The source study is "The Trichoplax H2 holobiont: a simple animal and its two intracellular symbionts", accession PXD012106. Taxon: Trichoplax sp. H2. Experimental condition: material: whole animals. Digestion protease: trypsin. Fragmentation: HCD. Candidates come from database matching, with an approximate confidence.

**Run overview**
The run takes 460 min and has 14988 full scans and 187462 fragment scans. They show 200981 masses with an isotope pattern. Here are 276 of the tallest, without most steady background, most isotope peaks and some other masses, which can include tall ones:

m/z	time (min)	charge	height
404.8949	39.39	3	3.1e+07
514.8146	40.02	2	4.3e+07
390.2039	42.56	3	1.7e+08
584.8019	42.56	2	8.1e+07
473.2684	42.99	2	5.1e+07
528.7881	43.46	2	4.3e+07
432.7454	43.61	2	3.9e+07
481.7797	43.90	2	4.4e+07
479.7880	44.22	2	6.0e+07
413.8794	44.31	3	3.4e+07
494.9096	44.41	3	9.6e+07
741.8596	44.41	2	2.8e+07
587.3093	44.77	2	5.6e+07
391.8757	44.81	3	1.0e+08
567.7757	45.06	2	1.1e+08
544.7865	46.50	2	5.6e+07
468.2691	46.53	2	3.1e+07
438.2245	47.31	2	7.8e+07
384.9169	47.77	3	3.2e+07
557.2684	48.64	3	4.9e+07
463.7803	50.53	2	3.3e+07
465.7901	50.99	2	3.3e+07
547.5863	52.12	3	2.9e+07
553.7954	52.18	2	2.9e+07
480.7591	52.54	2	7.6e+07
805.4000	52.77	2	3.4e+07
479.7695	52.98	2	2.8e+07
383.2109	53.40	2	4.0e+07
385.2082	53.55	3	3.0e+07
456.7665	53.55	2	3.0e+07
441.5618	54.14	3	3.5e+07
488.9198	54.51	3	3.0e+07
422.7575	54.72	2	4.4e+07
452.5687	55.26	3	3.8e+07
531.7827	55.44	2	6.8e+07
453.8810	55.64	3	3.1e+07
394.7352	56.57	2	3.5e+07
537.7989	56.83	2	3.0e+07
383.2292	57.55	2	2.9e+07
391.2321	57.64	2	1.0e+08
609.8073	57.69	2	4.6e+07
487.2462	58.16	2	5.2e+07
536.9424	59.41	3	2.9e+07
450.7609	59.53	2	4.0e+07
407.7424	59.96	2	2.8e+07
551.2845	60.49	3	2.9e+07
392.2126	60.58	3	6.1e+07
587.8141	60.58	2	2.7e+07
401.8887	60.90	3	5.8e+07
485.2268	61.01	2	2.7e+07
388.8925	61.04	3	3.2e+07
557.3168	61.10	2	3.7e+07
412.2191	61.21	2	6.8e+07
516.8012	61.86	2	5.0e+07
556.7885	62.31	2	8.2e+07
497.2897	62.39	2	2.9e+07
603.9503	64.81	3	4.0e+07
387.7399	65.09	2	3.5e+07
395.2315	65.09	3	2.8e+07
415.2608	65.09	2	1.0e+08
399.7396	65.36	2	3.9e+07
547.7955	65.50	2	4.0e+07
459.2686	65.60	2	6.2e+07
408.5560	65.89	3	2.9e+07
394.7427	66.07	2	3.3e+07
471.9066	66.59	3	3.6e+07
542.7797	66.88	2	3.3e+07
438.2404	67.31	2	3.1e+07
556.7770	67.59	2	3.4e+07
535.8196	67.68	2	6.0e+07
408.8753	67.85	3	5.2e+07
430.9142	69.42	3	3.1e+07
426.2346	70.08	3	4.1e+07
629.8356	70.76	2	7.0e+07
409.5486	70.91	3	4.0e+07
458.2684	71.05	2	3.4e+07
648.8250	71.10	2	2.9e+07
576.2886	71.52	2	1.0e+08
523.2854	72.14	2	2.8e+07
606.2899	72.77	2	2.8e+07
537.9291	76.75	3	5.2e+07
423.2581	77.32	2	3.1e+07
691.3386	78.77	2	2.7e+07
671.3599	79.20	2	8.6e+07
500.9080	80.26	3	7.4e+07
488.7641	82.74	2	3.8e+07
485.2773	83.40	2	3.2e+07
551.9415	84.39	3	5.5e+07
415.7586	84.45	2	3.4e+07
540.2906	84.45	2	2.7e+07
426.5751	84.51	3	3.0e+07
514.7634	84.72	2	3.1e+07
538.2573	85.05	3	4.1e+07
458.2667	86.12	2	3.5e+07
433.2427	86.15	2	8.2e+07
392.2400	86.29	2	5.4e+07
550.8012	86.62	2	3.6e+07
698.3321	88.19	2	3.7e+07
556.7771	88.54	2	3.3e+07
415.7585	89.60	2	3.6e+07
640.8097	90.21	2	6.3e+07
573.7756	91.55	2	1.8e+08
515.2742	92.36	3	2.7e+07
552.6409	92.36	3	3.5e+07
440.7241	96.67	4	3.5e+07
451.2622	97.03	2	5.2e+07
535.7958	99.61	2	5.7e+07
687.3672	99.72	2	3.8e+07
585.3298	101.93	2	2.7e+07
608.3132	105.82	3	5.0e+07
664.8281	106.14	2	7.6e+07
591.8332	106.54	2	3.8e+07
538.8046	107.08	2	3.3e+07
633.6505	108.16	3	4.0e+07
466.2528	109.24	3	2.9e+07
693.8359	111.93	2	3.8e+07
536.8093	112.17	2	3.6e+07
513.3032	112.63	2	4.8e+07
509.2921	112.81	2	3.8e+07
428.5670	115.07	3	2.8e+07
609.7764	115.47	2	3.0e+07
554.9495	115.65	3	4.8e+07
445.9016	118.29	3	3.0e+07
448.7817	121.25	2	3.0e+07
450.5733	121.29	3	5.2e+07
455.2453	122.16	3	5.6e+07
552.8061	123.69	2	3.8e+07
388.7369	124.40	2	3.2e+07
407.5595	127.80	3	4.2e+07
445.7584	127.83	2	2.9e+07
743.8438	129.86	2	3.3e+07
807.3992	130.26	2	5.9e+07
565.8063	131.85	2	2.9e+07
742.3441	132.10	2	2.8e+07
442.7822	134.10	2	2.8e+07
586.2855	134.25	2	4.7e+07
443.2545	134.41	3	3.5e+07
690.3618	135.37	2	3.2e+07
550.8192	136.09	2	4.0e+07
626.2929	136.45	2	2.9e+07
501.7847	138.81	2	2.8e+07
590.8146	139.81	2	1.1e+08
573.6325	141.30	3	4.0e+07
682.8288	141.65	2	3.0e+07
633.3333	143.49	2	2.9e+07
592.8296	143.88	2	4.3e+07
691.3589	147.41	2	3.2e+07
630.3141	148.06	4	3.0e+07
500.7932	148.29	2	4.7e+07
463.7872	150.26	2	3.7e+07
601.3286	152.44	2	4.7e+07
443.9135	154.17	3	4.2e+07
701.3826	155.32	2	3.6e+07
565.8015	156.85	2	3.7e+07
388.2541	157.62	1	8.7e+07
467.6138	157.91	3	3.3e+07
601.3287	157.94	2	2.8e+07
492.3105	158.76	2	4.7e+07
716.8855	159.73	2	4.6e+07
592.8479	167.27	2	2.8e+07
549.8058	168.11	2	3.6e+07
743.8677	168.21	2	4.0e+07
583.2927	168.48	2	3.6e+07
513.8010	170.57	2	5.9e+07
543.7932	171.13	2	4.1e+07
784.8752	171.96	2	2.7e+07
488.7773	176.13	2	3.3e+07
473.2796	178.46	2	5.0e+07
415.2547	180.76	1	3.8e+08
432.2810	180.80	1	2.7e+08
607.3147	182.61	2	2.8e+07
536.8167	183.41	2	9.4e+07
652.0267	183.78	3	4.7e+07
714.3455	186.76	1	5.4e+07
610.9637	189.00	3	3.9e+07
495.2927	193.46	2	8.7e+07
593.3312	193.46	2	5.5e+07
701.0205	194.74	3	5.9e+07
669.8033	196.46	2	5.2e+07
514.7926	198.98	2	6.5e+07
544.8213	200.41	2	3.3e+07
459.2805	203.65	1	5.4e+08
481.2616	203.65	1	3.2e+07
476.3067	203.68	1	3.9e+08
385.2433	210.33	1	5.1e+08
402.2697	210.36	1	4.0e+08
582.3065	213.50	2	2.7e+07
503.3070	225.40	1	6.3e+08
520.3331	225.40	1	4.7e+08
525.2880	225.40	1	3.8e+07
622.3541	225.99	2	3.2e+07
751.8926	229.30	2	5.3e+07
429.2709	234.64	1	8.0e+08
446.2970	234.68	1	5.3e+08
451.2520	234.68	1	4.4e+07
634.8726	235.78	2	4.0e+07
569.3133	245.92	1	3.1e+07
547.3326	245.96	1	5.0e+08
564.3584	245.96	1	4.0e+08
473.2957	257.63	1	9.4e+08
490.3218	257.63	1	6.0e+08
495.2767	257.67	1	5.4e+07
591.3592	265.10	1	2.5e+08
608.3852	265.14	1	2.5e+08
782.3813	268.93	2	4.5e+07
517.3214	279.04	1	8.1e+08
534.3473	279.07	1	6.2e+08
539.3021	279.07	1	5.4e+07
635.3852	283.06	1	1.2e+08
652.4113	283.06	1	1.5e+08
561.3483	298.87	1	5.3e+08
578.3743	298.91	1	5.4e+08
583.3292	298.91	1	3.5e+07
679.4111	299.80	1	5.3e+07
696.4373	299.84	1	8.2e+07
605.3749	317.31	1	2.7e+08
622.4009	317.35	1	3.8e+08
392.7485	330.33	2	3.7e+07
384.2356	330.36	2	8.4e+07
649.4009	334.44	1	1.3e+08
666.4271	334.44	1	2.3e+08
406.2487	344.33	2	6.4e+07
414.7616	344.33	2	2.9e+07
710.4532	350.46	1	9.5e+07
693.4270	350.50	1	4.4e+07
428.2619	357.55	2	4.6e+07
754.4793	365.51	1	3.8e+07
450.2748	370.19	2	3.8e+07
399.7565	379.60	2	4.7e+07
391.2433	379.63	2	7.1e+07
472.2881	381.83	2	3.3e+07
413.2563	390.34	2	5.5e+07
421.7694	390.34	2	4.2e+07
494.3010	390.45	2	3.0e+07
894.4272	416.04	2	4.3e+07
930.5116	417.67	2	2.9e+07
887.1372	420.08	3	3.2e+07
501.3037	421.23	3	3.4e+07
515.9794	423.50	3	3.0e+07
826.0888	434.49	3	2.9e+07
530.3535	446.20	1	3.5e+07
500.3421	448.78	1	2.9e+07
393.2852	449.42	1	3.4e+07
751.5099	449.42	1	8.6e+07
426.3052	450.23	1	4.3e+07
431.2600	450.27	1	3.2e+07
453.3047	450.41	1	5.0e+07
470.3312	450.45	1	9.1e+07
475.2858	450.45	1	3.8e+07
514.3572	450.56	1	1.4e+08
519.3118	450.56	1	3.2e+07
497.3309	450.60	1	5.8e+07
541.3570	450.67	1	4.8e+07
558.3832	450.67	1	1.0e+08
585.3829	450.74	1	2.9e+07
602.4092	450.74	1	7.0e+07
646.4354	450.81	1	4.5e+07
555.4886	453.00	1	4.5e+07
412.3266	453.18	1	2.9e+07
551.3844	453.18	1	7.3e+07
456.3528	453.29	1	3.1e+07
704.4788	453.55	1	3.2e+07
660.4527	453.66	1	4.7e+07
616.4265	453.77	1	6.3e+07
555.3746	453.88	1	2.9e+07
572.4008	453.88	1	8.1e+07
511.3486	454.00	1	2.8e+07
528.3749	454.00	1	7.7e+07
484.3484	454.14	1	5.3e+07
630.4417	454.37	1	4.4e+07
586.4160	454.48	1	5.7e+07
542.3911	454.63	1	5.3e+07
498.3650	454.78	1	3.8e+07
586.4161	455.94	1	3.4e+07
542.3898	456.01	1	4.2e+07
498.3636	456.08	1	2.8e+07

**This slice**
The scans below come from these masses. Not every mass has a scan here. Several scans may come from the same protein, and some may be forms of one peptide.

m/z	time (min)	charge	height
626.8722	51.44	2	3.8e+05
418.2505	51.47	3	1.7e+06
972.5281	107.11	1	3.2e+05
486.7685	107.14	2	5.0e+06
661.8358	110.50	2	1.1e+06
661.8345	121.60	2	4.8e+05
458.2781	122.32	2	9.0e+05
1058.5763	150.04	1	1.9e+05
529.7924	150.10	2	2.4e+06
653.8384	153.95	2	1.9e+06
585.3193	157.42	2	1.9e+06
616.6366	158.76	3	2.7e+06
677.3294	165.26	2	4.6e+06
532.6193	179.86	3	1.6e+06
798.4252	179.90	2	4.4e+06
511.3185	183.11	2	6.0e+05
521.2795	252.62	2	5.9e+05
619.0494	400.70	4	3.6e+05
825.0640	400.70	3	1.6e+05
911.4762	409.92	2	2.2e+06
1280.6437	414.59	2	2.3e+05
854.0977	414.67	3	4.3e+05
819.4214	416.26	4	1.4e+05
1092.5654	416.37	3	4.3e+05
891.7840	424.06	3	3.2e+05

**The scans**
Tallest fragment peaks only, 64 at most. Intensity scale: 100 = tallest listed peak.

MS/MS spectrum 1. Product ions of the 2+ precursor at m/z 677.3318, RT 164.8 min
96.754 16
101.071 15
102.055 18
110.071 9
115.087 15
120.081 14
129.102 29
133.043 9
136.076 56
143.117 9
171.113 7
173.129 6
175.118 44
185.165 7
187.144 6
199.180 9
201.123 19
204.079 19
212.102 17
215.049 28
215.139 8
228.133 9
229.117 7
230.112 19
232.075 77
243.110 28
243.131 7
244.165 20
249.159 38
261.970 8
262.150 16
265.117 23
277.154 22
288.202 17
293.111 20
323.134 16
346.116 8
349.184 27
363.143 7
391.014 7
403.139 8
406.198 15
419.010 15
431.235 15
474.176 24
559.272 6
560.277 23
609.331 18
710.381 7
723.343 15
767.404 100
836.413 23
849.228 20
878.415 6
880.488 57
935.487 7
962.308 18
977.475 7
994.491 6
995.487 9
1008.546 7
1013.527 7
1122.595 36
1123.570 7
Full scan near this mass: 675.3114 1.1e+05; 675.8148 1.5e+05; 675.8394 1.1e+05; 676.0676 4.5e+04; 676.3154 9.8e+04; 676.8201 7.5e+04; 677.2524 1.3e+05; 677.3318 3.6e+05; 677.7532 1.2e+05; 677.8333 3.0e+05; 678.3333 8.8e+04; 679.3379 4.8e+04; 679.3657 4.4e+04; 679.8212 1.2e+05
Identified fragments: 175.118 -> y1, 262.150 -> y2, 349.184 -> y3, 609.331 -> y5, 710.381 -> y6, 767.404 -> y7, 880.488 -> y8, 1008.546 -> y9, 1122.595 -> y10, 232.075 -> b2, 346.116 -> b3, 474.176 -> b4, 204.079 -> a2, 403.139 -> int(C[+57.0215]NQ), 101.071 -> imm Q, 120.081 -> imm F, 133.043 -> imm C(cam)
Match: AC[+57.0215]NQLGTFLSSR - very high

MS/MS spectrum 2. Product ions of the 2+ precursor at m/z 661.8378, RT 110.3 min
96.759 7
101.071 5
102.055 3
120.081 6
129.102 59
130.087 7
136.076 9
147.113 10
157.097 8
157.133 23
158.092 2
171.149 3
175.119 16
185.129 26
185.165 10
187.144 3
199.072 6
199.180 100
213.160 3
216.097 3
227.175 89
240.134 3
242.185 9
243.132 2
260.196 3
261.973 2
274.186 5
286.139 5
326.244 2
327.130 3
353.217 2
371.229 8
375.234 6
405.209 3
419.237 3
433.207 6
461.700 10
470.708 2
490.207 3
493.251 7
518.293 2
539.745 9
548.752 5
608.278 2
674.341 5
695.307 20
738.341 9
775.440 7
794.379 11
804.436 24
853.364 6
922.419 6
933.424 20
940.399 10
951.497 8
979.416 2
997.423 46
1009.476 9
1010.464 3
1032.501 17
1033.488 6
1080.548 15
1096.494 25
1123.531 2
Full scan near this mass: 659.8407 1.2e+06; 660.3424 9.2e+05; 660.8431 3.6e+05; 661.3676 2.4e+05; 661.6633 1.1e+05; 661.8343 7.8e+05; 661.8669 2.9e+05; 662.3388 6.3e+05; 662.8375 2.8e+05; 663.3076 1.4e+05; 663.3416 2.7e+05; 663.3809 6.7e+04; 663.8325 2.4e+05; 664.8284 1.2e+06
Identified fragments: 175.119 -> y1, 274.186 -> y2, 375.234 -> y3, 738.341 -> y6, 853.364 -> y7, 940.399 -> y8, 470.708 -> y8++, 997.423 -> y9, 1096.494 -> y10, 548.752 -> y10++, 227.175 -> b2, 326.244 -> b3, 158.092 -> y1-NH3, 674.341 -> y6-CH4SO, 461.700 -> y8-H2O++, 933.424 -> y9-CH4SO, 979.416 -> y9-H2O, 490.207 -> y9-H2O++, 539.745 -> y10-H2O++, 199.180 -> a2, 129.102 -> int(VG-CO), 157.097 -> int(VG), 185.165 -> int(LV-CO), 213.160 -> int(LV)
Match: ILVGSDTM[+15.9949]DTVR - very high

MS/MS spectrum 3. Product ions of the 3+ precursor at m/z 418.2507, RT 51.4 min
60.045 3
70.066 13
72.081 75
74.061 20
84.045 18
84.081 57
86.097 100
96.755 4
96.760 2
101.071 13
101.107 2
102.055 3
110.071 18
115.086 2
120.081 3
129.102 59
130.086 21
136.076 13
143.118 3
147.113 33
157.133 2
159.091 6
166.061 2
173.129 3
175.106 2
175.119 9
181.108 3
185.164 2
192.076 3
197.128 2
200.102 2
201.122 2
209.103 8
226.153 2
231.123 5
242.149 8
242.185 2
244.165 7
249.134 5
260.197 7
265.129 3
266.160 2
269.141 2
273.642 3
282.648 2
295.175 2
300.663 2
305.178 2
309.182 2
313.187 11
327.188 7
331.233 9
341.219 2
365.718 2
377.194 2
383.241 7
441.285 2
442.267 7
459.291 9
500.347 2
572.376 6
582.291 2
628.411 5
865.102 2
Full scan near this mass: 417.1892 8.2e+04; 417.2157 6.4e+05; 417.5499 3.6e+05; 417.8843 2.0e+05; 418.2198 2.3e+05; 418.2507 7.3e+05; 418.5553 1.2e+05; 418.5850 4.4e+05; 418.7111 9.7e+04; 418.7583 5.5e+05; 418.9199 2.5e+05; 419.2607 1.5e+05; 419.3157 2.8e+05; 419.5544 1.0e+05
Identified fragments: 147.113 -> y1, 74.061 -> y1++, 260.197 -> y2, 331.233 -> y3, 459.291 -> y4, 572.376 -> y5, 266.160 -> b2, 129.102 -> y1-H2O, 130.086 -> y1-NH3, 242.185 -> y2-H2O, 441.285 -> y4-H2O, 442.267 -> y4-NH3, 249.134 -> b2-NH3, 377.194 -> b3-NH3, 282.648 -> b5-H2O++, 101.107 -> a1, 173.129 -> int(TV-CO), 200.102 -> int(QA), 201.122 -> int(TV), 242.149 -> int(IQ), 313.187 -> int(IQA), 341.219 -> int(VIQ), 60.045 -> imm S, 72.081 -> imm V, 84.045 -> imm Q-NH3, 84.081 -> imm K-NH3, 86.097 -> imm L/I, 101.071 -> imm Q, 110.071 -> imm H
Match: KHQSTVIQALK - very high

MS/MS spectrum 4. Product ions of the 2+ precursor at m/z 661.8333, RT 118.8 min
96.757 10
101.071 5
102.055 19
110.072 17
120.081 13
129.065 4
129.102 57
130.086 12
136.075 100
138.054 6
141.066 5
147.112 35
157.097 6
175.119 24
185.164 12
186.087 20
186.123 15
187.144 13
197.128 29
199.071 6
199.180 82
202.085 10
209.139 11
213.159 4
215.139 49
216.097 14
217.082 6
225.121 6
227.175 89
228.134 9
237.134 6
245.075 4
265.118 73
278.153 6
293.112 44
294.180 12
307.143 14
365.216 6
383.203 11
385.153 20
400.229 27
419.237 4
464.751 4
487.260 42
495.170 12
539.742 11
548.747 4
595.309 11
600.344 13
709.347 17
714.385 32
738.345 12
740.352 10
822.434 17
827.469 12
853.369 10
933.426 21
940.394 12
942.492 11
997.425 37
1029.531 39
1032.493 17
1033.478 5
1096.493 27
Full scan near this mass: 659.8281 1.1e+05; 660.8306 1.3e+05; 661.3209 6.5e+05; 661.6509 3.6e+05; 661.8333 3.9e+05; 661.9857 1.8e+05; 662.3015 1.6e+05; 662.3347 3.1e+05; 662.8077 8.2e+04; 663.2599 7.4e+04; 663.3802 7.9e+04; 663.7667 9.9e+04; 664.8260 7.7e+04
The same precursor as scan 2, but 8 min later. The peaks in common include that scan's b2, y1, y6, y7, y8, y9, y10 and y10++.
Identified fragments: 175.119 -> y1, 738.345 -> y6, 853.369 -> y7, 940.394 -> y8, 997.425 -> y9, 1096.493 -> y10, 548.747 -> y10++, 227.175 -> b2, 933.426 -> y9-CH4SO, 1032.493 -> y10-CH4SO, 539.742 -> y10-H2O++, 199.180 -> a2
Match: ILVGSDTM[+15.9949]DTVR - very high
Another precursor seems to contribute: EIGKNTDEDGTINTEAFK, charge 3, m/z 661.32; its peaks: 147.112 -> y1, 294.180 -> y2, 365.216 -> y3, 595.309 -> y5, 709.347 -> y6, 822.434 -> y7

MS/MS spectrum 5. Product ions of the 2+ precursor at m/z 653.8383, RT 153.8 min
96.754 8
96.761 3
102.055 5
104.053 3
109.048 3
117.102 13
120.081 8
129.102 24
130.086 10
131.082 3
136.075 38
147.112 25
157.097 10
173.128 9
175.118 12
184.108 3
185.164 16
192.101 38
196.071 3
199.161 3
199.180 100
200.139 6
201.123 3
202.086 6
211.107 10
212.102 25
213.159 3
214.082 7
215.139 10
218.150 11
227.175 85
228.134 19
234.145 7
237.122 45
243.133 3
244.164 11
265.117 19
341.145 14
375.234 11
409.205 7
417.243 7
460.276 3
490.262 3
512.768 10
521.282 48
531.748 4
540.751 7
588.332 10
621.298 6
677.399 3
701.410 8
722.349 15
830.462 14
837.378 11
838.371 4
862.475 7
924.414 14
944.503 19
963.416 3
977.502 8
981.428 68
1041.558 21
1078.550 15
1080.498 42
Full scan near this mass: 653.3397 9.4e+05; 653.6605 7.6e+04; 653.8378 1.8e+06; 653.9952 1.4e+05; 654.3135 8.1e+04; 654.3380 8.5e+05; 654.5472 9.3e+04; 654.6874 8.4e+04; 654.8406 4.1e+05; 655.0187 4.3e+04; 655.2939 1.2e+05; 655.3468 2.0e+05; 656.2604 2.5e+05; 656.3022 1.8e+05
Compared with scan 4, this peptide measures about 15.99 Da lighter. Shared peaks include scan 4's b2 and y1. Moved by the same mass: that scan's y6 to 722.349, y7 to 837.378, y8 to 924.414, y9 to 981.428, y10 to 1080.498.
Identified fragments: 175.118 -> y1, 375.234 -> y3, 490.262 -> y4, 621.298 -> y5, 722.349 -> y6, 837.378 -> y7, 924.414 -> y8, 981.428 -> y9, 1080.498 -> y10, 540.751 -> y10++, 227.175 -> b2, 963.416 -> y9-H2O, 531.748 -> y10-H2O++, 199.180 -> a2, 104.053 -> imm M
Match: ILVGSDTMDTVR - very high

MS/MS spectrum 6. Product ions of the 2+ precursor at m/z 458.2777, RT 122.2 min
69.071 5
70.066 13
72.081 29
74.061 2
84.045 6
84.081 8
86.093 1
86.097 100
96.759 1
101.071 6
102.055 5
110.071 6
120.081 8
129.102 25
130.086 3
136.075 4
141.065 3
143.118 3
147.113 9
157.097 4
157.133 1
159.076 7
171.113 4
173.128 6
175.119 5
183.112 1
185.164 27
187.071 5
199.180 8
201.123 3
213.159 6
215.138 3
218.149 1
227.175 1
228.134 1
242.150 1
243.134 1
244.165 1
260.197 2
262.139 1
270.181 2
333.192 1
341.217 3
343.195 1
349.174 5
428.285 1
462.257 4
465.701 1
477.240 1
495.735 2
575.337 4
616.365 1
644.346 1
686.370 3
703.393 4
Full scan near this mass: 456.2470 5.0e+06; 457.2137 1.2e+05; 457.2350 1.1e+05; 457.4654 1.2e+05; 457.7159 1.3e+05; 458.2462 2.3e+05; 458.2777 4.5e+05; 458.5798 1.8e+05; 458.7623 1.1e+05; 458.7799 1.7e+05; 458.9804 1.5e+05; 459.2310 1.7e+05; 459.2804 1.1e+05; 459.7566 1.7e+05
Identified fragments: 147.113 -> y1, 262.139 -> y2, 349.174 -> y3, 462.257 -> y4, 575.337 -> y5, 703.393 -> y6, 213.159 -> b2, 341.217 -> b3, 129.102 -> y1-H2O, 130.086 -> y1-NH3, 686.370 -> y6-NH3, 343.195 -> y6-H2O++, 185.164 -> a2, 173.128 -> int(LS-CO), 183.112 -> int(LS-H2O), 199.180 -> int(LL-CO), 201.123 -> int(LS), 227.175 -> int(LL), 228.134 -> int(VQ), 242.150 -> int(QL), 72.081 -> imm V, 84.045 -> imm Q-NH3, 84.081 -> imm K-NH3, 86.097 -> imm L/I, 101.071 -> imm Q
Match: IVQLLSDK - very high

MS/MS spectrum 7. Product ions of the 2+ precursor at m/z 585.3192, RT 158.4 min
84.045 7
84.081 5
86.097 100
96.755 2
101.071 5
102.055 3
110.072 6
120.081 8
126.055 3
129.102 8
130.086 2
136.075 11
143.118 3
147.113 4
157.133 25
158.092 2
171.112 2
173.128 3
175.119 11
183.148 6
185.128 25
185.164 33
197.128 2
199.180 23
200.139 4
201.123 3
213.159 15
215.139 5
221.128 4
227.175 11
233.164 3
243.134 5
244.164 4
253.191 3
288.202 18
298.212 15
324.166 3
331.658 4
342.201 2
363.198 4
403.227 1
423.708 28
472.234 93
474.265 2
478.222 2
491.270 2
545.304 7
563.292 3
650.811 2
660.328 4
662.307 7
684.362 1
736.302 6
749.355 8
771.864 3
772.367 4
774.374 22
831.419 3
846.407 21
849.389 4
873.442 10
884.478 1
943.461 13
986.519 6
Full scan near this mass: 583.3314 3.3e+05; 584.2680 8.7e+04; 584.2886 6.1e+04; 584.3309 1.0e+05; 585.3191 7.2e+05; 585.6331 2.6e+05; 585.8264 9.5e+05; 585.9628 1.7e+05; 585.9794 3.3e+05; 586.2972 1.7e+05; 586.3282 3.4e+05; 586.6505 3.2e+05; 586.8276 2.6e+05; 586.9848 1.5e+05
Identified fragments: 175.119 -> y1, 563.292 -> y4, 749.355 -> y6, 846.407 -> y7, 423.708 -> y7++, 943.461 -> y8, 472.234 -> y8++, 227.175 -> b2, 158.092 -> y1-NH3, 199.180 -> a2, 84.045 -> imm E-H2O, 86.097 -> imm L/I, 102.055 -> imm E
Match: ILPPGEWTTR - very high

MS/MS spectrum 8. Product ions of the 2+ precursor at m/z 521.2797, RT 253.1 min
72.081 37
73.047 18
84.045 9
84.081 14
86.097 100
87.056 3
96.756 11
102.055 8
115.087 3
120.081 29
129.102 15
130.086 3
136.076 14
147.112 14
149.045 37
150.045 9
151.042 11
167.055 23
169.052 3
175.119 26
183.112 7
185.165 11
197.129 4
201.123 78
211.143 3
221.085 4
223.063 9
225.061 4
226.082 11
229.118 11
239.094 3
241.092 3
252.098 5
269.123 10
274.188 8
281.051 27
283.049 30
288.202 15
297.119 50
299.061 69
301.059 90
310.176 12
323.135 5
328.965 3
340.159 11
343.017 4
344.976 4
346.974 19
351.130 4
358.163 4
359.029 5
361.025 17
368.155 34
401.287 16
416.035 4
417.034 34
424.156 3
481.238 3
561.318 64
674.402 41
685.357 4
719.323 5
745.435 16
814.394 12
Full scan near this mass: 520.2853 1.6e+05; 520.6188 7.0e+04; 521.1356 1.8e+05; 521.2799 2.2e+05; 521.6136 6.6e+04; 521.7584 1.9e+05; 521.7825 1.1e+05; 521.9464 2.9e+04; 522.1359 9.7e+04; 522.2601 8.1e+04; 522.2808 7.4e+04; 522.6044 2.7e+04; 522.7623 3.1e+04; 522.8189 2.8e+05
Identified fragments: 175.119 -> y1, 288.202 -> y2, 401.287 -> y3, 561.318 -> y4, 674.402 -> y5, 745.435 -> y6, 226.082 -> b2, 297.119 -> b3, 368.155 -> b4, 481.238 -> b5, 351.130 -> b4-NH3, 84.045 -> a1, 269.123 -> a3, 340.159 -> a4, 86.097 -> imm L/I, 87.056 -> imm N
Match: [-17.0265]-QNAALC[+57.0215]LLR - very high

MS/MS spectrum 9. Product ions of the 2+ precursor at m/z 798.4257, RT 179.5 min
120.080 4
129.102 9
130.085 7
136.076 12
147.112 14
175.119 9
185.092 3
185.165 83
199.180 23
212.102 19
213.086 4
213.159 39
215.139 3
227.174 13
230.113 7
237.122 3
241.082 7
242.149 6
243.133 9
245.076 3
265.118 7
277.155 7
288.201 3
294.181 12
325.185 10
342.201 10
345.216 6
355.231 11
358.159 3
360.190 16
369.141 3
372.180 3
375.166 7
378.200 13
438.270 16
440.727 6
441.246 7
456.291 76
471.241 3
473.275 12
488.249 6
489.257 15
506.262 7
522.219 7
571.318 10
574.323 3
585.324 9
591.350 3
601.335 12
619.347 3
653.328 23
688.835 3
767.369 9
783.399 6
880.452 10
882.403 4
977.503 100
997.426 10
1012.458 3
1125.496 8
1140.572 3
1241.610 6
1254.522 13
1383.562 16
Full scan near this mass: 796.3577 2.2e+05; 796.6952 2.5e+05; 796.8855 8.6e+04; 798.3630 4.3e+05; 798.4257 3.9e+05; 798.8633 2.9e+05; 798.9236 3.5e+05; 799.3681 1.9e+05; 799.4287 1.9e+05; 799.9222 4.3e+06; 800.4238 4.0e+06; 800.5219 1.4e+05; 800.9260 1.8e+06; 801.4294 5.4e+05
Identified fragments: 175.119 -> y1, 288.201 -> y2, 456.291 -> y4, 571.318 -> y5, 783.399 -> y7, 880.452 -> y8, 440.727 -> y8++, 977.503 -> y9, 489.257 -> y9++, 1241.610 -> y11, 227.174 -> b2, 355.231 -> b3, 619.347 -> b5, 1140.572 -> b10, 438.270 -> b4-H2O, 601.335 -> b5-H2O, 199.180 -> a2, 591.350 -> a5, 185.092 -> int(PD-CO), 212.102 -> int(QT-H2O), 213.086 -> int(PD), 230.113 -> int(QT), 237.122 -> int(TY-CO), 242.149 -> int(LQ), 265.118 -> int(TY), 506.262 -> int(LQTY), 522.219 -> int(PPPDD), 136.076 -> imm Y
Match: LLQTYPPPDDPAIR - very high
Another precursor seems to contribute: VIEEQDDNPDFFK, charge 2, m/z 798.36; its peaks: 147.112 -> y1, 213.159 -> b2, 294.181 -> y2, 342.201 -> b3, 441.246 -> y3, 471.241 -> b4, 653.328 -> y5, 767.369 -> y6, 882.403 -> y7, 997.426 -> y8, 1254.522 -> y10, 1383.562 -> y11

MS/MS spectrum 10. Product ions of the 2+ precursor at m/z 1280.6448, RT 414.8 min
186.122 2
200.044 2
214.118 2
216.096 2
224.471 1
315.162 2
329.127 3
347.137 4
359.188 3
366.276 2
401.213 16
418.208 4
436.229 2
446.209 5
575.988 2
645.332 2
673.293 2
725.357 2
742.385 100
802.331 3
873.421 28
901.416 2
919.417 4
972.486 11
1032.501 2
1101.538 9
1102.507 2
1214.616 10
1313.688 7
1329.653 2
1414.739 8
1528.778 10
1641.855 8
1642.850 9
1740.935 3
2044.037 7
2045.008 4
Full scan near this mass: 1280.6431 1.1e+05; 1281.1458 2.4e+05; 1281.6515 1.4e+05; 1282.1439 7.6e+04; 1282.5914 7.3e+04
Identified fragments: 401.213 -> y3, 645.332 -> y5, 742.385 -> y6, 873.421 -> y7, 972.486 -> y8, 1101.538 -> y9, 1214.616 -> y10, 1313.688 -> y11, 1414.739 -> y12, 1528.778 -> y13, 1641.855 -> y14, 1740.935 -> y15, 2044.037 -> y18, 347.137 -> b3, 446.209 -> b4, 919.417 -> b9, 1032.501 -> b10, 725.357 -> y6-NH3, 329.127 -> b3-H2O, 673.293 -> b7-H2O, 802.331 -> b8-H2O, 901.416 -> b9-H2O, 418.208 -> a4, 186.122 -> int(NV-CO), 214.118 -> int(NV), 216.096 -> int(TN), 1642.850 -> y14 isotope
Match: MTNVASSEVLNTVLEVMPPFPER - very high

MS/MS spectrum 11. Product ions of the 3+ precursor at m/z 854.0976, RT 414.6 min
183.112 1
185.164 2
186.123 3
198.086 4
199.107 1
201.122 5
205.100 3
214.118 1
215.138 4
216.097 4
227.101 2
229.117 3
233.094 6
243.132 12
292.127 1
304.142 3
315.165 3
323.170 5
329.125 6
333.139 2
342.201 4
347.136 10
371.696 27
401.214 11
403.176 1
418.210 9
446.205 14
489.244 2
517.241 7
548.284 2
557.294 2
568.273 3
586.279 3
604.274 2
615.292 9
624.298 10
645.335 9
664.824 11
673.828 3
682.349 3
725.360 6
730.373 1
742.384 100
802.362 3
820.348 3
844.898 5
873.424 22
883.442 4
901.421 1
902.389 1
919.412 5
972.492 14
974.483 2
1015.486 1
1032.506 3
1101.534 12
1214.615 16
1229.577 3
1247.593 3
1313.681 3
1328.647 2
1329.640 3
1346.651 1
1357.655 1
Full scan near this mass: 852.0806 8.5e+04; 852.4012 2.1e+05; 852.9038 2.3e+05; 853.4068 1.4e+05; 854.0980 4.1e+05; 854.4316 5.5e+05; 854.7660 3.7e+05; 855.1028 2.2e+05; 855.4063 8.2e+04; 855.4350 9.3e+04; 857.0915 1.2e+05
The same neutral mass as scan 10, in a different charge state and at about the same time. The peaks in common include that scan's y3, y5, y6, y7, y8, y9, y10 and y11.
Identified fragments: 401.214 -> y3, 548.284 -> y4, 645.335 -> y5, 323.170 -> y5++, 742.384 -> y6, 371.696 -> y6++, 873.424 -> y7, 972.492 -> y8, 1101.534 -> y9, 1214.615 -> y10, 1313.681 -> y11, 233.094 -> b2, 347.136 -> b3, 446.205 -> b4, 517.241 -> b5, 604.274 -> b6, 820.348 -> b8, 919.412 -> b9, 1032.506 -> b10, 1247.593 -> b12, 1346.651 -> b13, 725.360 -> y6-NH3, 329.125 -> b3-H2O, 902.389 -> b9-NH3, 1229.577 -> b12-H2O, 1328.647 -> b13-H2O, 1329.640 -> b13-NH3, 205.100 -> a2, 418.210 -> a4, 489.244 -> a5, 183.112 -> int(TV-H2O), 186.123 -> int(NV-CO), 198.086 -> int(TN-H2O), 199.107 -> int(PE-CO), 201.122 -> int(TV), 214.118 -> int(NV), 215.138 -> int(LE-CO), 216.097 -> int(TN), 227.101 -> int(PE), 229.117 -> int(EV), 243.132 -> int(LE), 315.165 -> int(TNV), 342.201 -> int(EVL), 568.273 -> int(PPFPE)
Match: MTNVASSEVLNTVLEVMPPFPER - very high

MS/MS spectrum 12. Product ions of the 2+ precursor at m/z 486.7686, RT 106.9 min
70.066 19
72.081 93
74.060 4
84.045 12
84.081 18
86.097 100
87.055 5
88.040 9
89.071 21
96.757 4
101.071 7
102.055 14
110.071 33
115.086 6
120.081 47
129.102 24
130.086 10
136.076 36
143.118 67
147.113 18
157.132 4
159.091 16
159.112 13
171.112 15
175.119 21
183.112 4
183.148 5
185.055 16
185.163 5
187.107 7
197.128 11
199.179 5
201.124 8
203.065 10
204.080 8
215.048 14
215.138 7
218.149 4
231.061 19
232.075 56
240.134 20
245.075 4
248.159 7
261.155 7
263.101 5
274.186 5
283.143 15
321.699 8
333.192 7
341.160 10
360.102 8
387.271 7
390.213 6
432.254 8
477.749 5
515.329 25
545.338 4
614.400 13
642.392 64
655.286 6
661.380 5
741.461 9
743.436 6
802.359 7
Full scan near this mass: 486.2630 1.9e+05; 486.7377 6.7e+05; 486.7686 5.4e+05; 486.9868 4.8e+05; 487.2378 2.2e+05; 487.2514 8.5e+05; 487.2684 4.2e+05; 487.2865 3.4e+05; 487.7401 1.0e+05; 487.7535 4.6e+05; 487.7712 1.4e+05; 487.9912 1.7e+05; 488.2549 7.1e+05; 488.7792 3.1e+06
Identified fragments: 175.119 -> y1, 432.254 -> y4, 545.338 -> y5, 642.392 -> y6, 321.699 -> y6++, 741.461 -> y7, 232.075 -> b2, 204.080 -> a2, 70.066 -> imm P, 72.081 -> imm V, 86.097 -> imm L/I
Match: AC[+57.0215]VPLAVSR - very high
Another precursor seems to contribute: DDEVQIVR, charge 2, m/z 487.25; its peaks: 231.061 -> b2, 274.186 -> y2, 360.102 -> b3, 387.271 -> y3, 515.329 -> y4, 614.400 -> y5, 743.436 -> y6

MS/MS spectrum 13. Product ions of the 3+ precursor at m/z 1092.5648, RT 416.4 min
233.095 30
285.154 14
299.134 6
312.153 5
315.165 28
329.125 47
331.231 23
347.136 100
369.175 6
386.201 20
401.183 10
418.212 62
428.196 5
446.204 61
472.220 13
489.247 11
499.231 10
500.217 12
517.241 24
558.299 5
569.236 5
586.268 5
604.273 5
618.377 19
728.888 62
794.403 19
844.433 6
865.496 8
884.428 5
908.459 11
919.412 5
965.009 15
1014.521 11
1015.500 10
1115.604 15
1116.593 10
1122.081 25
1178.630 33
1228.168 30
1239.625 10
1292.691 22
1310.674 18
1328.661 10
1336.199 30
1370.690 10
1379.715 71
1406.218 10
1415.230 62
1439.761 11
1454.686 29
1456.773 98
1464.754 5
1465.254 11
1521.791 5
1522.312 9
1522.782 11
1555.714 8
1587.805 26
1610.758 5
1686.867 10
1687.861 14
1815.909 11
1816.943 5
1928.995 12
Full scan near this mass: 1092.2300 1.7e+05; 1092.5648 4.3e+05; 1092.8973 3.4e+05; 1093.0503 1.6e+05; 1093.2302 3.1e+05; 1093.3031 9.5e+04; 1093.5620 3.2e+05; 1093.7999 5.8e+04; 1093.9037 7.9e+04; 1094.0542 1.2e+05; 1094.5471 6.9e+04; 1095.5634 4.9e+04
Identified fragments: 331.231 -> y3, 618.377 -> y6, 1115.604 -> y10, 558.299 -> y10++, 1456.773 -> y13, 728.888 -> y13++, 1587.805 -> y14, 794.403 -> y14++, 1686.867 -> y15, 1815.909 -> y16, 908.459 -> y16++, 1928.995 -> y17, 965.009 -> y17++, 1014.521 -> y18++, 1122.081 -> y20++, 1178.630 -> y21++, 1228.168 -> y22++, 1292.691 -> y23++, 1336.199 -> y24++, 1379.715 -> y25++, 1415.230 -> y26++, 1464.754 -> y27++, 1521.791 -> y28++, 233.095 -> b2, 347.136 -> b3, 446.204 -> b4, 517.241 -> b5, 604.273 -> b6, 919.412 -> b9, 1687.861 -> b16, 1439.761 -> y13-NH3, 1370.690 -> y25-H2O++, 1406.218 -> y26-H2O++, 329.125 -> b3-H2O, 428.196 -> b4-H2O, 499.231 -> b5-H2O, 500.217 -> b5-NH3, 586.268 -> b6-H2O, 1328.661 -> b13-H2O, 418.212 -> a4, 489.247 -> a5, 285.154 -> int(NVA), 315.165 -> int(TNV), 386.201 -> int(TNVA), 1465.254 -> y27++ isotope
Match: MTNVASSEVLNTVLEVMPPFPERDSSILAK via the M+1 peak - very high

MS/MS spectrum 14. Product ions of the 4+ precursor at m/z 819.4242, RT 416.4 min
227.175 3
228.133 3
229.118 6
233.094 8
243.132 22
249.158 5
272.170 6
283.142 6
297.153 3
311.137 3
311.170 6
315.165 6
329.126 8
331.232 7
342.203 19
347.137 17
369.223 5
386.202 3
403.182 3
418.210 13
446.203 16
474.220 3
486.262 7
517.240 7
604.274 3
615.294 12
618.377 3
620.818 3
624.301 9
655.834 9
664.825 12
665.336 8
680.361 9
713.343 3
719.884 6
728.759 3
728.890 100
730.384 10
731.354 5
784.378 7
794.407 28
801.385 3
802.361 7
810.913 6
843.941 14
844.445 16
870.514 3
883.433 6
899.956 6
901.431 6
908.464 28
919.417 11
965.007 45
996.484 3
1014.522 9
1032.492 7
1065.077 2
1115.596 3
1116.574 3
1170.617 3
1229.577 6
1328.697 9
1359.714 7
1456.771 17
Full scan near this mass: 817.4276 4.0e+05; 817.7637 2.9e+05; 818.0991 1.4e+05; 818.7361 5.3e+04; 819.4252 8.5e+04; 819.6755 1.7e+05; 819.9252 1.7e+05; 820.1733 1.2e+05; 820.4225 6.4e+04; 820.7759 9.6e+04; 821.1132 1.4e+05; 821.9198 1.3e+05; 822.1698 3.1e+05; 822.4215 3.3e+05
Relative to scan 10, this peptide measures about 714.39 Da heavier. Recurring here: scan 10's b3, b4, b9 and b10. Moved by the same mass: that scan's y3 to 1115.596 (y10 here), y5 to 1359.714 (y12 here), y6 to 1456.771 (y13 here).
Identified fragments: 331.232 -> y3, 618.377 -> y6, 1115.596 -> y10, 1359.714 -> y12, 680.361 -> y12++, 1456.771 -> y13, 728.890 -> y13++, 486.262 -> y13+++, 794.407 -> y14++, 843.941 -> y15++, 908.464 -> y16++, 965.007 -> y17++, 233.094 -> b2, 347.137 -> b3, 446.203 -> b4, 517.240 -> b5, 604.274 -> b6, 919.417 -> b9, 1032.492 -> b10, 719.884 -> y13-H2O++, 899.956 -> y16-NH3++, 329.126 -> b3-H2O, 1229.577 -> b12-H2O, 418.210 -> a4, 227.175 -> int(IL), 228.133 -> int(LN), 229.118 -> int(EV), 243.132 -> int(LE), 297.153 -> int(TNV-H2O), 315.165 -> int(TNV), 342.203 -> int(EVL), 386.202 -> int(TNVA), 403.182 -> int(SSEV), 844.445 -> y15++ isotope
Match: MTNVASSEVLNTVLEVMPPFPERDSSILAK - very high

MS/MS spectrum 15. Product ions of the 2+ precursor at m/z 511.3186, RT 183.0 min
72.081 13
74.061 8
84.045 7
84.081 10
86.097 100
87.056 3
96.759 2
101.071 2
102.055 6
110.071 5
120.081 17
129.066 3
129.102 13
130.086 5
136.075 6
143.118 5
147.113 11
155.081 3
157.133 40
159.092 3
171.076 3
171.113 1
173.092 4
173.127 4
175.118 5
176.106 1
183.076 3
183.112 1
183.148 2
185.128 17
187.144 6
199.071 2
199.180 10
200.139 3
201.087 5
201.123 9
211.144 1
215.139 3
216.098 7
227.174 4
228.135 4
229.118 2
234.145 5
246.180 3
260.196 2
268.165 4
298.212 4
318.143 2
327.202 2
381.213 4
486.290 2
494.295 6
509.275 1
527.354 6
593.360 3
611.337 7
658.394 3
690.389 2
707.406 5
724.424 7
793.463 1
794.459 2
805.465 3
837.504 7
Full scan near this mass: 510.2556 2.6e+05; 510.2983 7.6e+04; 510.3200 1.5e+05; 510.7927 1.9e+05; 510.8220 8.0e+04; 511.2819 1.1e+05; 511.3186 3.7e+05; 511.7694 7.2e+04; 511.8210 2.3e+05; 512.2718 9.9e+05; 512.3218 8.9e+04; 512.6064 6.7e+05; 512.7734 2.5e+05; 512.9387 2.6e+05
Identified fragments: 147.113 -> y1, 246.180 -> y2, 611.337 -> y5, 724.424 -> y6, 837.504 -> y7, 185.128 -> b2, 298.212 -> b3, 129.102 -> y1-H2O, 130.086 -> y1-NH3, 157.133 -> a2, 187.144 -> int(LT-CO), 199.180 -> int(IL-CO), 215.139 -> int(LT), 227.174 -> int(IL), 72.081 -> imm V, 74.061 -> imm T, 84.081 -> imm K-NH3, 86.097 -> imm L/I, 136.075 -> imm Y
Match: AILLTTYVK - very high

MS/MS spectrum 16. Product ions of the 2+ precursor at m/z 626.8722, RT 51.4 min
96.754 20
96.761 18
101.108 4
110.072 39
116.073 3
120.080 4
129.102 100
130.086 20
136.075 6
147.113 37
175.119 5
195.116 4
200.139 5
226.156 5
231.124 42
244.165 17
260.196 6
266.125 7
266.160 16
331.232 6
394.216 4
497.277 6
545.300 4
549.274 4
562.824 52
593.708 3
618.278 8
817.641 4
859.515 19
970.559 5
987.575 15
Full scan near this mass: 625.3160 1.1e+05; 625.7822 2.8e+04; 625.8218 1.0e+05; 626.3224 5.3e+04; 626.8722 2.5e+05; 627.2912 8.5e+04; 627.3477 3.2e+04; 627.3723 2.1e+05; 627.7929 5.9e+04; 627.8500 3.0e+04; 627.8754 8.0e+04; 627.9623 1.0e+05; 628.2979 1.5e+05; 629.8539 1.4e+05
The same neutral mass as scan 3, at another charge and at about the same time. Recurring here: scan 3's b2, y1, y2 and y3.
Identified fragments: 147.113 -> y1, 260.196 -> y2, 331.232 -> y3, 859.515 -> y8, 987.575 -> y9, 562.824 -> y10++, 266.160 -> b2, 394.216 -> b3, 497.277 -> b9++, 129.102 -> y1-H2O, 130.086 -> y1-NH3, 970.559 -> y9-NH3, 545.300 -> b10-NH3++, 101.108 -> a1, 266.125 -> int(HQ), 110.072 -> imm H
Match: KHQSTVIQALK - very high

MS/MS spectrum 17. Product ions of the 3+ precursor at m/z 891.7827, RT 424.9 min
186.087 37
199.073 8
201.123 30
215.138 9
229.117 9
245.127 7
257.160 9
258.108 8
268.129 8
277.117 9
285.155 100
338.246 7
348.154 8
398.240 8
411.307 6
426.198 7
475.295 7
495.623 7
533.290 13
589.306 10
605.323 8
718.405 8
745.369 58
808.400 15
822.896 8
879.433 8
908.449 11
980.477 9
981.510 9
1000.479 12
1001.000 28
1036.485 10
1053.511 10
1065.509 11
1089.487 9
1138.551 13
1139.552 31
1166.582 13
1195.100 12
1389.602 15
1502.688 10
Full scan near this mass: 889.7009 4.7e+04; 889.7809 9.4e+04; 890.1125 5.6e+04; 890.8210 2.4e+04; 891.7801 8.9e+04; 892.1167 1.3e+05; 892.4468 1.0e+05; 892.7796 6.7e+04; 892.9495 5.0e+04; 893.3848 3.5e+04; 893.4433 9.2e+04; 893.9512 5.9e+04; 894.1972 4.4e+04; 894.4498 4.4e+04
Identified fragments: 533.290 -> y4, 745.369 -> y6, 1389.602 -> y11, 1502.688 -> y12, 908.449 -> y15++, 1000.479 -> y17++, 1138.551 -> y19++, 1195.100 -> y20++, 186.087 -> b2, 285.155 -> b3, 398.240 -> b4, 268.129 -> b3-NH3, 257.160 -> a3, 201.123 -> int(IS), 277.117 -> int(FE), 348.154 -> int(FEA)
Match: NAVIFEAISLIIHYDNDPDQMVR - high

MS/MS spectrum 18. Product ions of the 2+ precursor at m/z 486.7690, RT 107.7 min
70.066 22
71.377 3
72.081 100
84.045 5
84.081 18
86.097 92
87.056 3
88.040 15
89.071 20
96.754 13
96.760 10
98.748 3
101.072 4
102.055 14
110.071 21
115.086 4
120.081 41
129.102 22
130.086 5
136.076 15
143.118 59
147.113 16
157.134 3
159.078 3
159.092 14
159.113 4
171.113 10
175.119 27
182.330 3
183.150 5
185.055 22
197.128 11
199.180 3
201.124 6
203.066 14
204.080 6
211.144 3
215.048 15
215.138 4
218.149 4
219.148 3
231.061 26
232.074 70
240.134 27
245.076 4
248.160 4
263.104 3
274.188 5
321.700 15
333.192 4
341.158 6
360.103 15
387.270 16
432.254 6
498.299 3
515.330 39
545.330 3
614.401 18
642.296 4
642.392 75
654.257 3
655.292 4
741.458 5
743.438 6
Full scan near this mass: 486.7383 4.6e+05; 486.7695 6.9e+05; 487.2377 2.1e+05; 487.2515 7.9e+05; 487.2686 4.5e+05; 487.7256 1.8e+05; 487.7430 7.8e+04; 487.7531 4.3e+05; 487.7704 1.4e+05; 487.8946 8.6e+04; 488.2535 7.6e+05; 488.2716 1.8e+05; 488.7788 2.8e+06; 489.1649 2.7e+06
Same precursor as scan 12. The peaks in common include that scan's b2, y1, y4, y5, y6, y6++ and y7.
Identified fragments: 175.119 -> y1, 432.254 -> y4, 545.330 -> y5, 642.392 -> y6, 321.700 -> y6++, 741.458 -> y7, 232.074 -> b2, 204.080 -> a2, 143.118 -> int(AV-CO), 171.113 -> int(AV), 183.150 -> int(PL-CO), 197.128 -> int(VP), 211.144 -> int(PL), 70.066 -> imm P, 72.081 -> imm V, 86.097 -> imm L/I
Match: AC[+57.0215]VPLAVSR - very high
Another precursor seems to contribute: DDEVQIVR, charge 2, m/z 487.25; its peaks: 231.061 -> b2, 274.188 -> y2, 360.103 -> b3, 387.270 -> y3, 515.330 -> y4, 614.401 -> y5, 743.438 -> y6

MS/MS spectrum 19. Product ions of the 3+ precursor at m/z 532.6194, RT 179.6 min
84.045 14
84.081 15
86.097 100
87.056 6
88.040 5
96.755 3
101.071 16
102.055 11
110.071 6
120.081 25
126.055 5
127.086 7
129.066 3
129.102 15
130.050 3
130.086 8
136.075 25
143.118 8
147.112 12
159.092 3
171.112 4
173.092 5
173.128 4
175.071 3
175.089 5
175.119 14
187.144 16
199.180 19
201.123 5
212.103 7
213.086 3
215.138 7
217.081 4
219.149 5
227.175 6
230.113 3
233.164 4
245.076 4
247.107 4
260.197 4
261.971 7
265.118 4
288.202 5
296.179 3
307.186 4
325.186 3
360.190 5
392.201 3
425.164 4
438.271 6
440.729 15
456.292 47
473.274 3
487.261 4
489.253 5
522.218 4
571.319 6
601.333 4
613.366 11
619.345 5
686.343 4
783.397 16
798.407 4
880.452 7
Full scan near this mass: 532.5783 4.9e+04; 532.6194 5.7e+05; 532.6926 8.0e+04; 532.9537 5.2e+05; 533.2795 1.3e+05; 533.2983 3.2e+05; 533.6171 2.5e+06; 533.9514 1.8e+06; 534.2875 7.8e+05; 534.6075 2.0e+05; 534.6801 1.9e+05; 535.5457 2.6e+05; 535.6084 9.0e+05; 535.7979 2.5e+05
The same neutral mass as scan 9, at another charge and at about the same time. The peaks in common include scan 9's y1, y2, y4, y5, y7, y8, y8++ and y9++.
Identified fragments: 175.119 -> y1, 288.202 -> y2, 456.292 -> y4, 571.319 -> y5, 686.343 -> y6, 783.397 -> y7, 392.201 -> y7++, 880.452 -> y8, 440.729 -> y8++, 489.253 -> y9++, 227.175 -> b2, 619.345 -> b5, 438.271 -> b4-H2O, 601.333 -> b5-H2O, 199.180 -> a2, 212.103 -> int(QT-H2O), 213.086 -> int(PD), 230.113 -> int(QT), 247.107 -> int(TY-H2O), 265.118 -> int(TY), 425.164 -> int(PPDD), 522.218 -> int(PPPDD), 84.045 -> imm Q-NH3, 86.097 -> imm L/I, 88.040 -> imm D, 101.071 -> imm Q, 136.075 -> imm Y
Match: LLQTYPPPDDPAIR - very high

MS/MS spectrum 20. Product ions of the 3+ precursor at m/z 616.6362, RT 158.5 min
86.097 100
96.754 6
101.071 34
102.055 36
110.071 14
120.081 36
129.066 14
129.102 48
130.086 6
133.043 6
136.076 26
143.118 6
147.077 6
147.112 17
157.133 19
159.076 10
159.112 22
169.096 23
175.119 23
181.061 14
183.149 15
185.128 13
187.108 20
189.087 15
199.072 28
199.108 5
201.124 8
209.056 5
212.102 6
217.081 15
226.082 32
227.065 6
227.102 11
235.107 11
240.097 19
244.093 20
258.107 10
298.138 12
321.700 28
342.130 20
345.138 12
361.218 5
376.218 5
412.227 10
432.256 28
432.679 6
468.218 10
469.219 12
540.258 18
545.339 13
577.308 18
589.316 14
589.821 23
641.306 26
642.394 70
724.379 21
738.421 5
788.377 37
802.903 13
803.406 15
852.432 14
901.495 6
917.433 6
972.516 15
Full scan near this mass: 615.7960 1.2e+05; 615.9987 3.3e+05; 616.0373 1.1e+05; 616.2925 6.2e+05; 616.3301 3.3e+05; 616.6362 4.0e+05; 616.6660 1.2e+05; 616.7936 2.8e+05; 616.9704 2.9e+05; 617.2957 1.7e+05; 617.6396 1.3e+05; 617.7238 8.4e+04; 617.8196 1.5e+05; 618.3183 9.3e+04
Against scan 18, this peptide measures about 875.36 Da heavier. Shared peaks include scan 18's y1, y4, y5, y6 and y6++.
Identified fragments: 175.119 -> y1, 361.218 -> y3, 432.256 -> y4, 545.339 -> y5, 642.394 -> y6, 321.700 -> y6++, 901.495 -> y8, 802.903 -> y14++, 244.093 -> b2, 226.082 -> b2-H2O, 227.065 -> b2-NH3, 102.055 -> a1, 342.130 -> int(PED), 86.097 -> imm L/I, 133.043 -> imm C(cam), 136.076 -> imm Y, 803.406 -> y14++ isotope
Match: ENPEDYKAC[+57.0215]VPLAVSR - very high
Another precursor seems to contribute: VSEQFTAM[+15.9949]FR, charge 2, m/z 616.29; its peaks: 187.108 -> b2, 469.219 -> y3, 540.258 -> y4, 641.306 -> y5, 788.377 -> y6

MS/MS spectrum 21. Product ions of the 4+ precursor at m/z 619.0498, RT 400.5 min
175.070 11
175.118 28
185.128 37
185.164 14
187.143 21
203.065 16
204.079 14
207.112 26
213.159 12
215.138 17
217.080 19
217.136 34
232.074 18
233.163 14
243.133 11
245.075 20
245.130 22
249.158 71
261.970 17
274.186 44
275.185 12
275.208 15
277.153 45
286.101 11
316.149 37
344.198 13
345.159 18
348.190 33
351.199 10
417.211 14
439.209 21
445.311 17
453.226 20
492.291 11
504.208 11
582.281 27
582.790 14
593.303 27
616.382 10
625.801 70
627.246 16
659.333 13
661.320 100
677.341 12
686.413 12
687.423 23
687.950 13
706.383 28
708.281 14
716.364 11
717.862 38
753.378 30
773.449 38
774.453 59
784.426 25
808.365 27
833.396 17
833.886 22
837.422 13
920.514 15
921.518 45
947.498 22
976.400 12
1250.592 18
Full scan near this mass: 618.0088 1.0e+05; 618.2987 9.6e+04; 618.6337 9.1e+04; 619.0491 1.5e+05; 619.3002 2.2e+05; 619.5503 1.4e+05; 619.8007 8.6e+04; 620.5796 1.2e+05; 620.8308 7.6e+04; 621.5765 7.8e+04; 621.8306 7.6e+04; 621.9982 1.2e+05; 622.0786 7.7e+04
Identified fragments: 275.208 -> y2, 445.311 -> y4, 784.426 -> y7, 947.498 -> y8, 582.281 -> y10++, 1250.592 -> y11, 625.801 -> y11++, 661.320 -> y12++, 717.862 -> y13++, 753.378 -> y14++, 833.396 -> y15++, 277.153 -> b2, 348.190 -> b3, 677.341 -> b6, 659.333 -> b6-H2O, 249.158 -> a2, 345.159 -> int(C[+57.0215]AL)
Match: YLALESMC[+57.0215]ALASSEYSHDAVKK - very high

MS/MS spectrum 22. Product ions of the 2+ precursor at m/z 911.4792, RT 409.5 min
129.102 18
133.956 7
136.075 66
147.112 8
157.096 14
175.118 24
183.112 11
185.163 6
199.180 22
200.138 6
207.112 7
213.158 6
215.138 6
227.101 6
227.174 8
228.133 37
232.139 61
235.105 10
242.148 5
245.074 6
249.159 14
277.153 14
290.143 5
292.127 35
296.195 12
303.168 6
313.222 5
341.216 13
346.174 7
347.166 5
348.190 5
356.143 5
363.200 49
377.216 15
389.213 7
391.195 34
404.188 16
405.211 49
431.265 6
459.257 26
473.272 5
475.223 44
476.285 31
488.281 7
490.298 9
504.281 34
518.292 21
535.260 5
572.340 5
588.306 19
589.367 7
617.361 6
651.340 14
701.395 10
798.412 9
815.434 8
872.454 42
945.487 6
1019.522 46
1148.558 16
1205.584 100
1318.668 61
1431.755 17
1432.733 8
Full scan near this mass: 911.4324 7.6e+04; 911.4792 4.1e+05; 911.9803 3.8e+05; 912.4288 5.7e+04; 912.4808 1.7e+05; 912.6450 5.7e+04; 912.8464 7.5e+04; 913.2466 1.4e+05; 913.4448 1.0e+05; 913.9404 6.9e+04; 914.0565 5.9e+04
Identified fragments: 175.118 -> y1, 232.139 -> y2, 347.166 -> y3, 404.188 -> y4, 475.223 -> y5, 588.306 -> y6, 701.395 -> y7, 815.434 -> y8, 872.454 -> y9, 1019.522 -> y10, 1148.558 -> y11, 1205.584 -> y12, 1318.668 -> y13, 1431.755 -> y14, 157.096 -> b2, 228.133 -> b3, 391.195 -> b4, 504.281 -> b5, 617.361 -> b6, 798.412 -> y8-NH3, 129.102 -> a2, 200.138 -> a3, 363.200 -> a4, 476.285 -> a5, 589.367 -> a6, 199.180 -> int(IL-CO), 207.112 -> int(AY-CO), 227.174 -> int(IL), 235.105 -> int(AY), 242.148 -> int(IAG), 249.159 -> int(YI-CO), 277.153 -> int(YI), 292.127 -> int(GAY), 341.216 -> int(NLI), 348.190 -> int(AYI), 405.211 -> int(GAYI), 136.075 -> imm Y
Match: VGAYILGEFGNLIAGDGR - very high

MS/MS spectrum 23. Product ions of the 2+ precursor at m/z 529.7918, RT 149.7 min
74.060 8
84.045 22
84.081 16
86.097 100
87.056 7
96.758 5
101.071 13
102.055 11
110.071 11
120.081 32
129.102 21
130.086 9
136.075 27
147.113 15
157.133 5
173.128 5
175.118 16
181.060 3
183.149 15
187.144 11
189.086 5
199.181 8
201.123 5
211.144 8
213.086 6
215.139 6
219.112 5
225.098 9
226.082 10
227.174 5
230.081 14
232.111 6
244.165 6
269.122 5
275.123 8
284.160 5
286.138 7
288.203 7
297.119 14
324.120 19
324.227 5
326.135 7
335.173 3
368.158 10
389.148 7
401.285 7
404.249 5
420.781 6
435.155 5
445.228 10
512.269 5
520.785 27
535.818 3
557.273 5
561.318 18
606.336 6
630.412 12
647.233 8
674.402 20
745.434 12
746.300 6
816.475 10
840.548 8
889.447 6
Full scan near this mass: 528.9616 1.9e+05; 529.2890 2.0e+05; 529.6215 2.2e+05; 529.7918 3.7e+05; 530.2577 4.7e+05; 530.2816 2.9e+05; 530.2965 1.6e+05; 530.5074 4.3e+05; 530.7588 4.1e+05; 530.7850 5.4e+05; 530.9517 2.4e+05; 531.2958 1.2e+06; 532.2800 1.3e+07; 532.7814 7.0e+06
Against scan 8, the neutral mass is about 17.02 Da heavier. Shared peaks include scan 8's y1, y2, y3, y4, y5 and y6.
Identified fragments: 175.118 -> y1, 288.203 -> y2, 401.285 -> y3, 561.318 -> y4, 674.402 -> y5, 745.434 -> y6, 816.475 -> y7, 225.098 -> b2-H2O, 226.082 -> b2-NH3, 297.119 -> b3-NH3, 368.158 -> b4-NH3, 101.071 -> a1, 520.785 -> p-H2O++, 84.045 -> imm Q-NH3, 86.097 -> imm L/I, 87.056 -> imm N
Match: QNAALC[+57.0215]LLR - very high

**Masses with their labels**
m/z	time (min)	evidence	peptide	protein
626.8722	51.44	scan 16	KHQSTVIQALK	AP-2 complex subunit alpha (B3RL03)
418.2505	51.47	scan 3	KHQSTVIQALK	AP-2 complex subunit alpha (B3RL03)
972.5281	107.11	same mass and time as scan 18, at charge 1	AC[+57.0215]VPLAVSR	AP-2 complex subunit alpha (B3RL03)
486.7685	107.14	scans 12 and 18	AC[+57.0215]VPLAVSR	AP-2 complex subunit alpha (B3RL03)
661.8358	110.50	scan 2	ILVGSDTM[+15.9949]DTVR	AP-2 complex subunit alpha (B3RL03)
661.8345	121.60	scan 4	ILVGSDTM[+15.9949]DTVR	AP-2 complex subunit alpha (B3RL03)
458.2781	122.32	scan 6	IVQLLSDK	AP-2 complex subunit alpha (B3RL03)
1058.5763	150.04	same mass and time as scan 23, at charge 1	QNAALC[+57.0215]LLR	AP-2 complex subunit alpha (B3RL03)
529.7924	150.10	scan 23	QNAALC[+57.0215]LLR	AP-2 complex subunit alpha (B3RL03)
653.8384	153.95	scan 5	ILVGSDTMDTVR	AP-2 complex subunit alpha (B3RL03)
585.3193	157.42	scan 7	ILPPGEWTTR	AP-2 complex subunit alpha (B3RL03)
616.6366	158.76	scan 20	ENPEDYKAC[+57.0215]VPLAVSR	AP-2 complex subunit alpha (B3RL03)
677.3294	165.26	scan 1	AC[+57.0215]NQLGTFLSSR	AP-2 complex subunit alpha (B3RL03)
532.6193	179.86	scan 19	LLQTYPPPDDPAIR	AP-2 complex subunit alpha (B3RL03)
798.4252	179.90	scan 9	LLQTYPPPDDPAIR	AP-2 complex subunit alpha (B3RL03)
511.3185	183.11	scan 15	AILLTTYVK	AP-2 complex subunit alpha (B3RL03)
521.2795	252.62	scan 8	[-17.0265]-QNAALC[+57.0215]LLR	AP-2 complex subunit alpha (B3RL03)
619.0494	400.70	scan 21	YLALESMC[+57.0215]ALASSEYSHDAVKK	AP-2 complex subunit alpha (B3RL03)
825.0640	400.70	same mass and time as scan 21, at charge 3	YLALESMC[+57.0215]ALASSEYSHDAVKK	AP-2 complex subunit alpha (B3RL03)
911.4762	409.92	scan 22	VGAYILGEFGNLIAGDGR	AP-2 complex subunit alpha (B3RL03)
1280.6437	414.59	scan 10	MTNVASSEVLNTVLEVMPPFPER	AP-2 complex subunit alpha (B3RL03)
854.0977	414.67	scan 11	MTNVASSEVLNTVLEVMPPFPER	AP-2 complex subunit alpha (B3RL03)
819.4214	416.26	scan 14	MTNVASSEVLNTVLEVMPPFPERDSSILAK	AP-2 complex subunit alpha (B3RL03)
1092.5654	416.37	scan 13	MTNVASSEVLNTVLEVMPPFPERDSSILAK via the M+1 peak	AP-2 complex subunit alpha (B3RL03)
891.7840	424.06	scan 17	NAVIFEAISLIIHYDNDPDQMVR	AP-2 complex subunit alpha (B3RL03)

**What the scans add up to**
- Scans 1, 2, 3, 4, 5, 6, 7, 8, 9, 10, 11, 12, 13, 14, 15, 16, 17, 18, 19, 20, 21, 22 and 23: 15 peptides of AP-2 complex subunit alpha (TRIADDRAFT_19420, B3RL03, Trichoplax adhaerens). These scans cover residues 153-173, 181-198, 216-231, 263-276, 306-340, 346-377, 498-515, 538-546 and 585-614 of its 932 residues.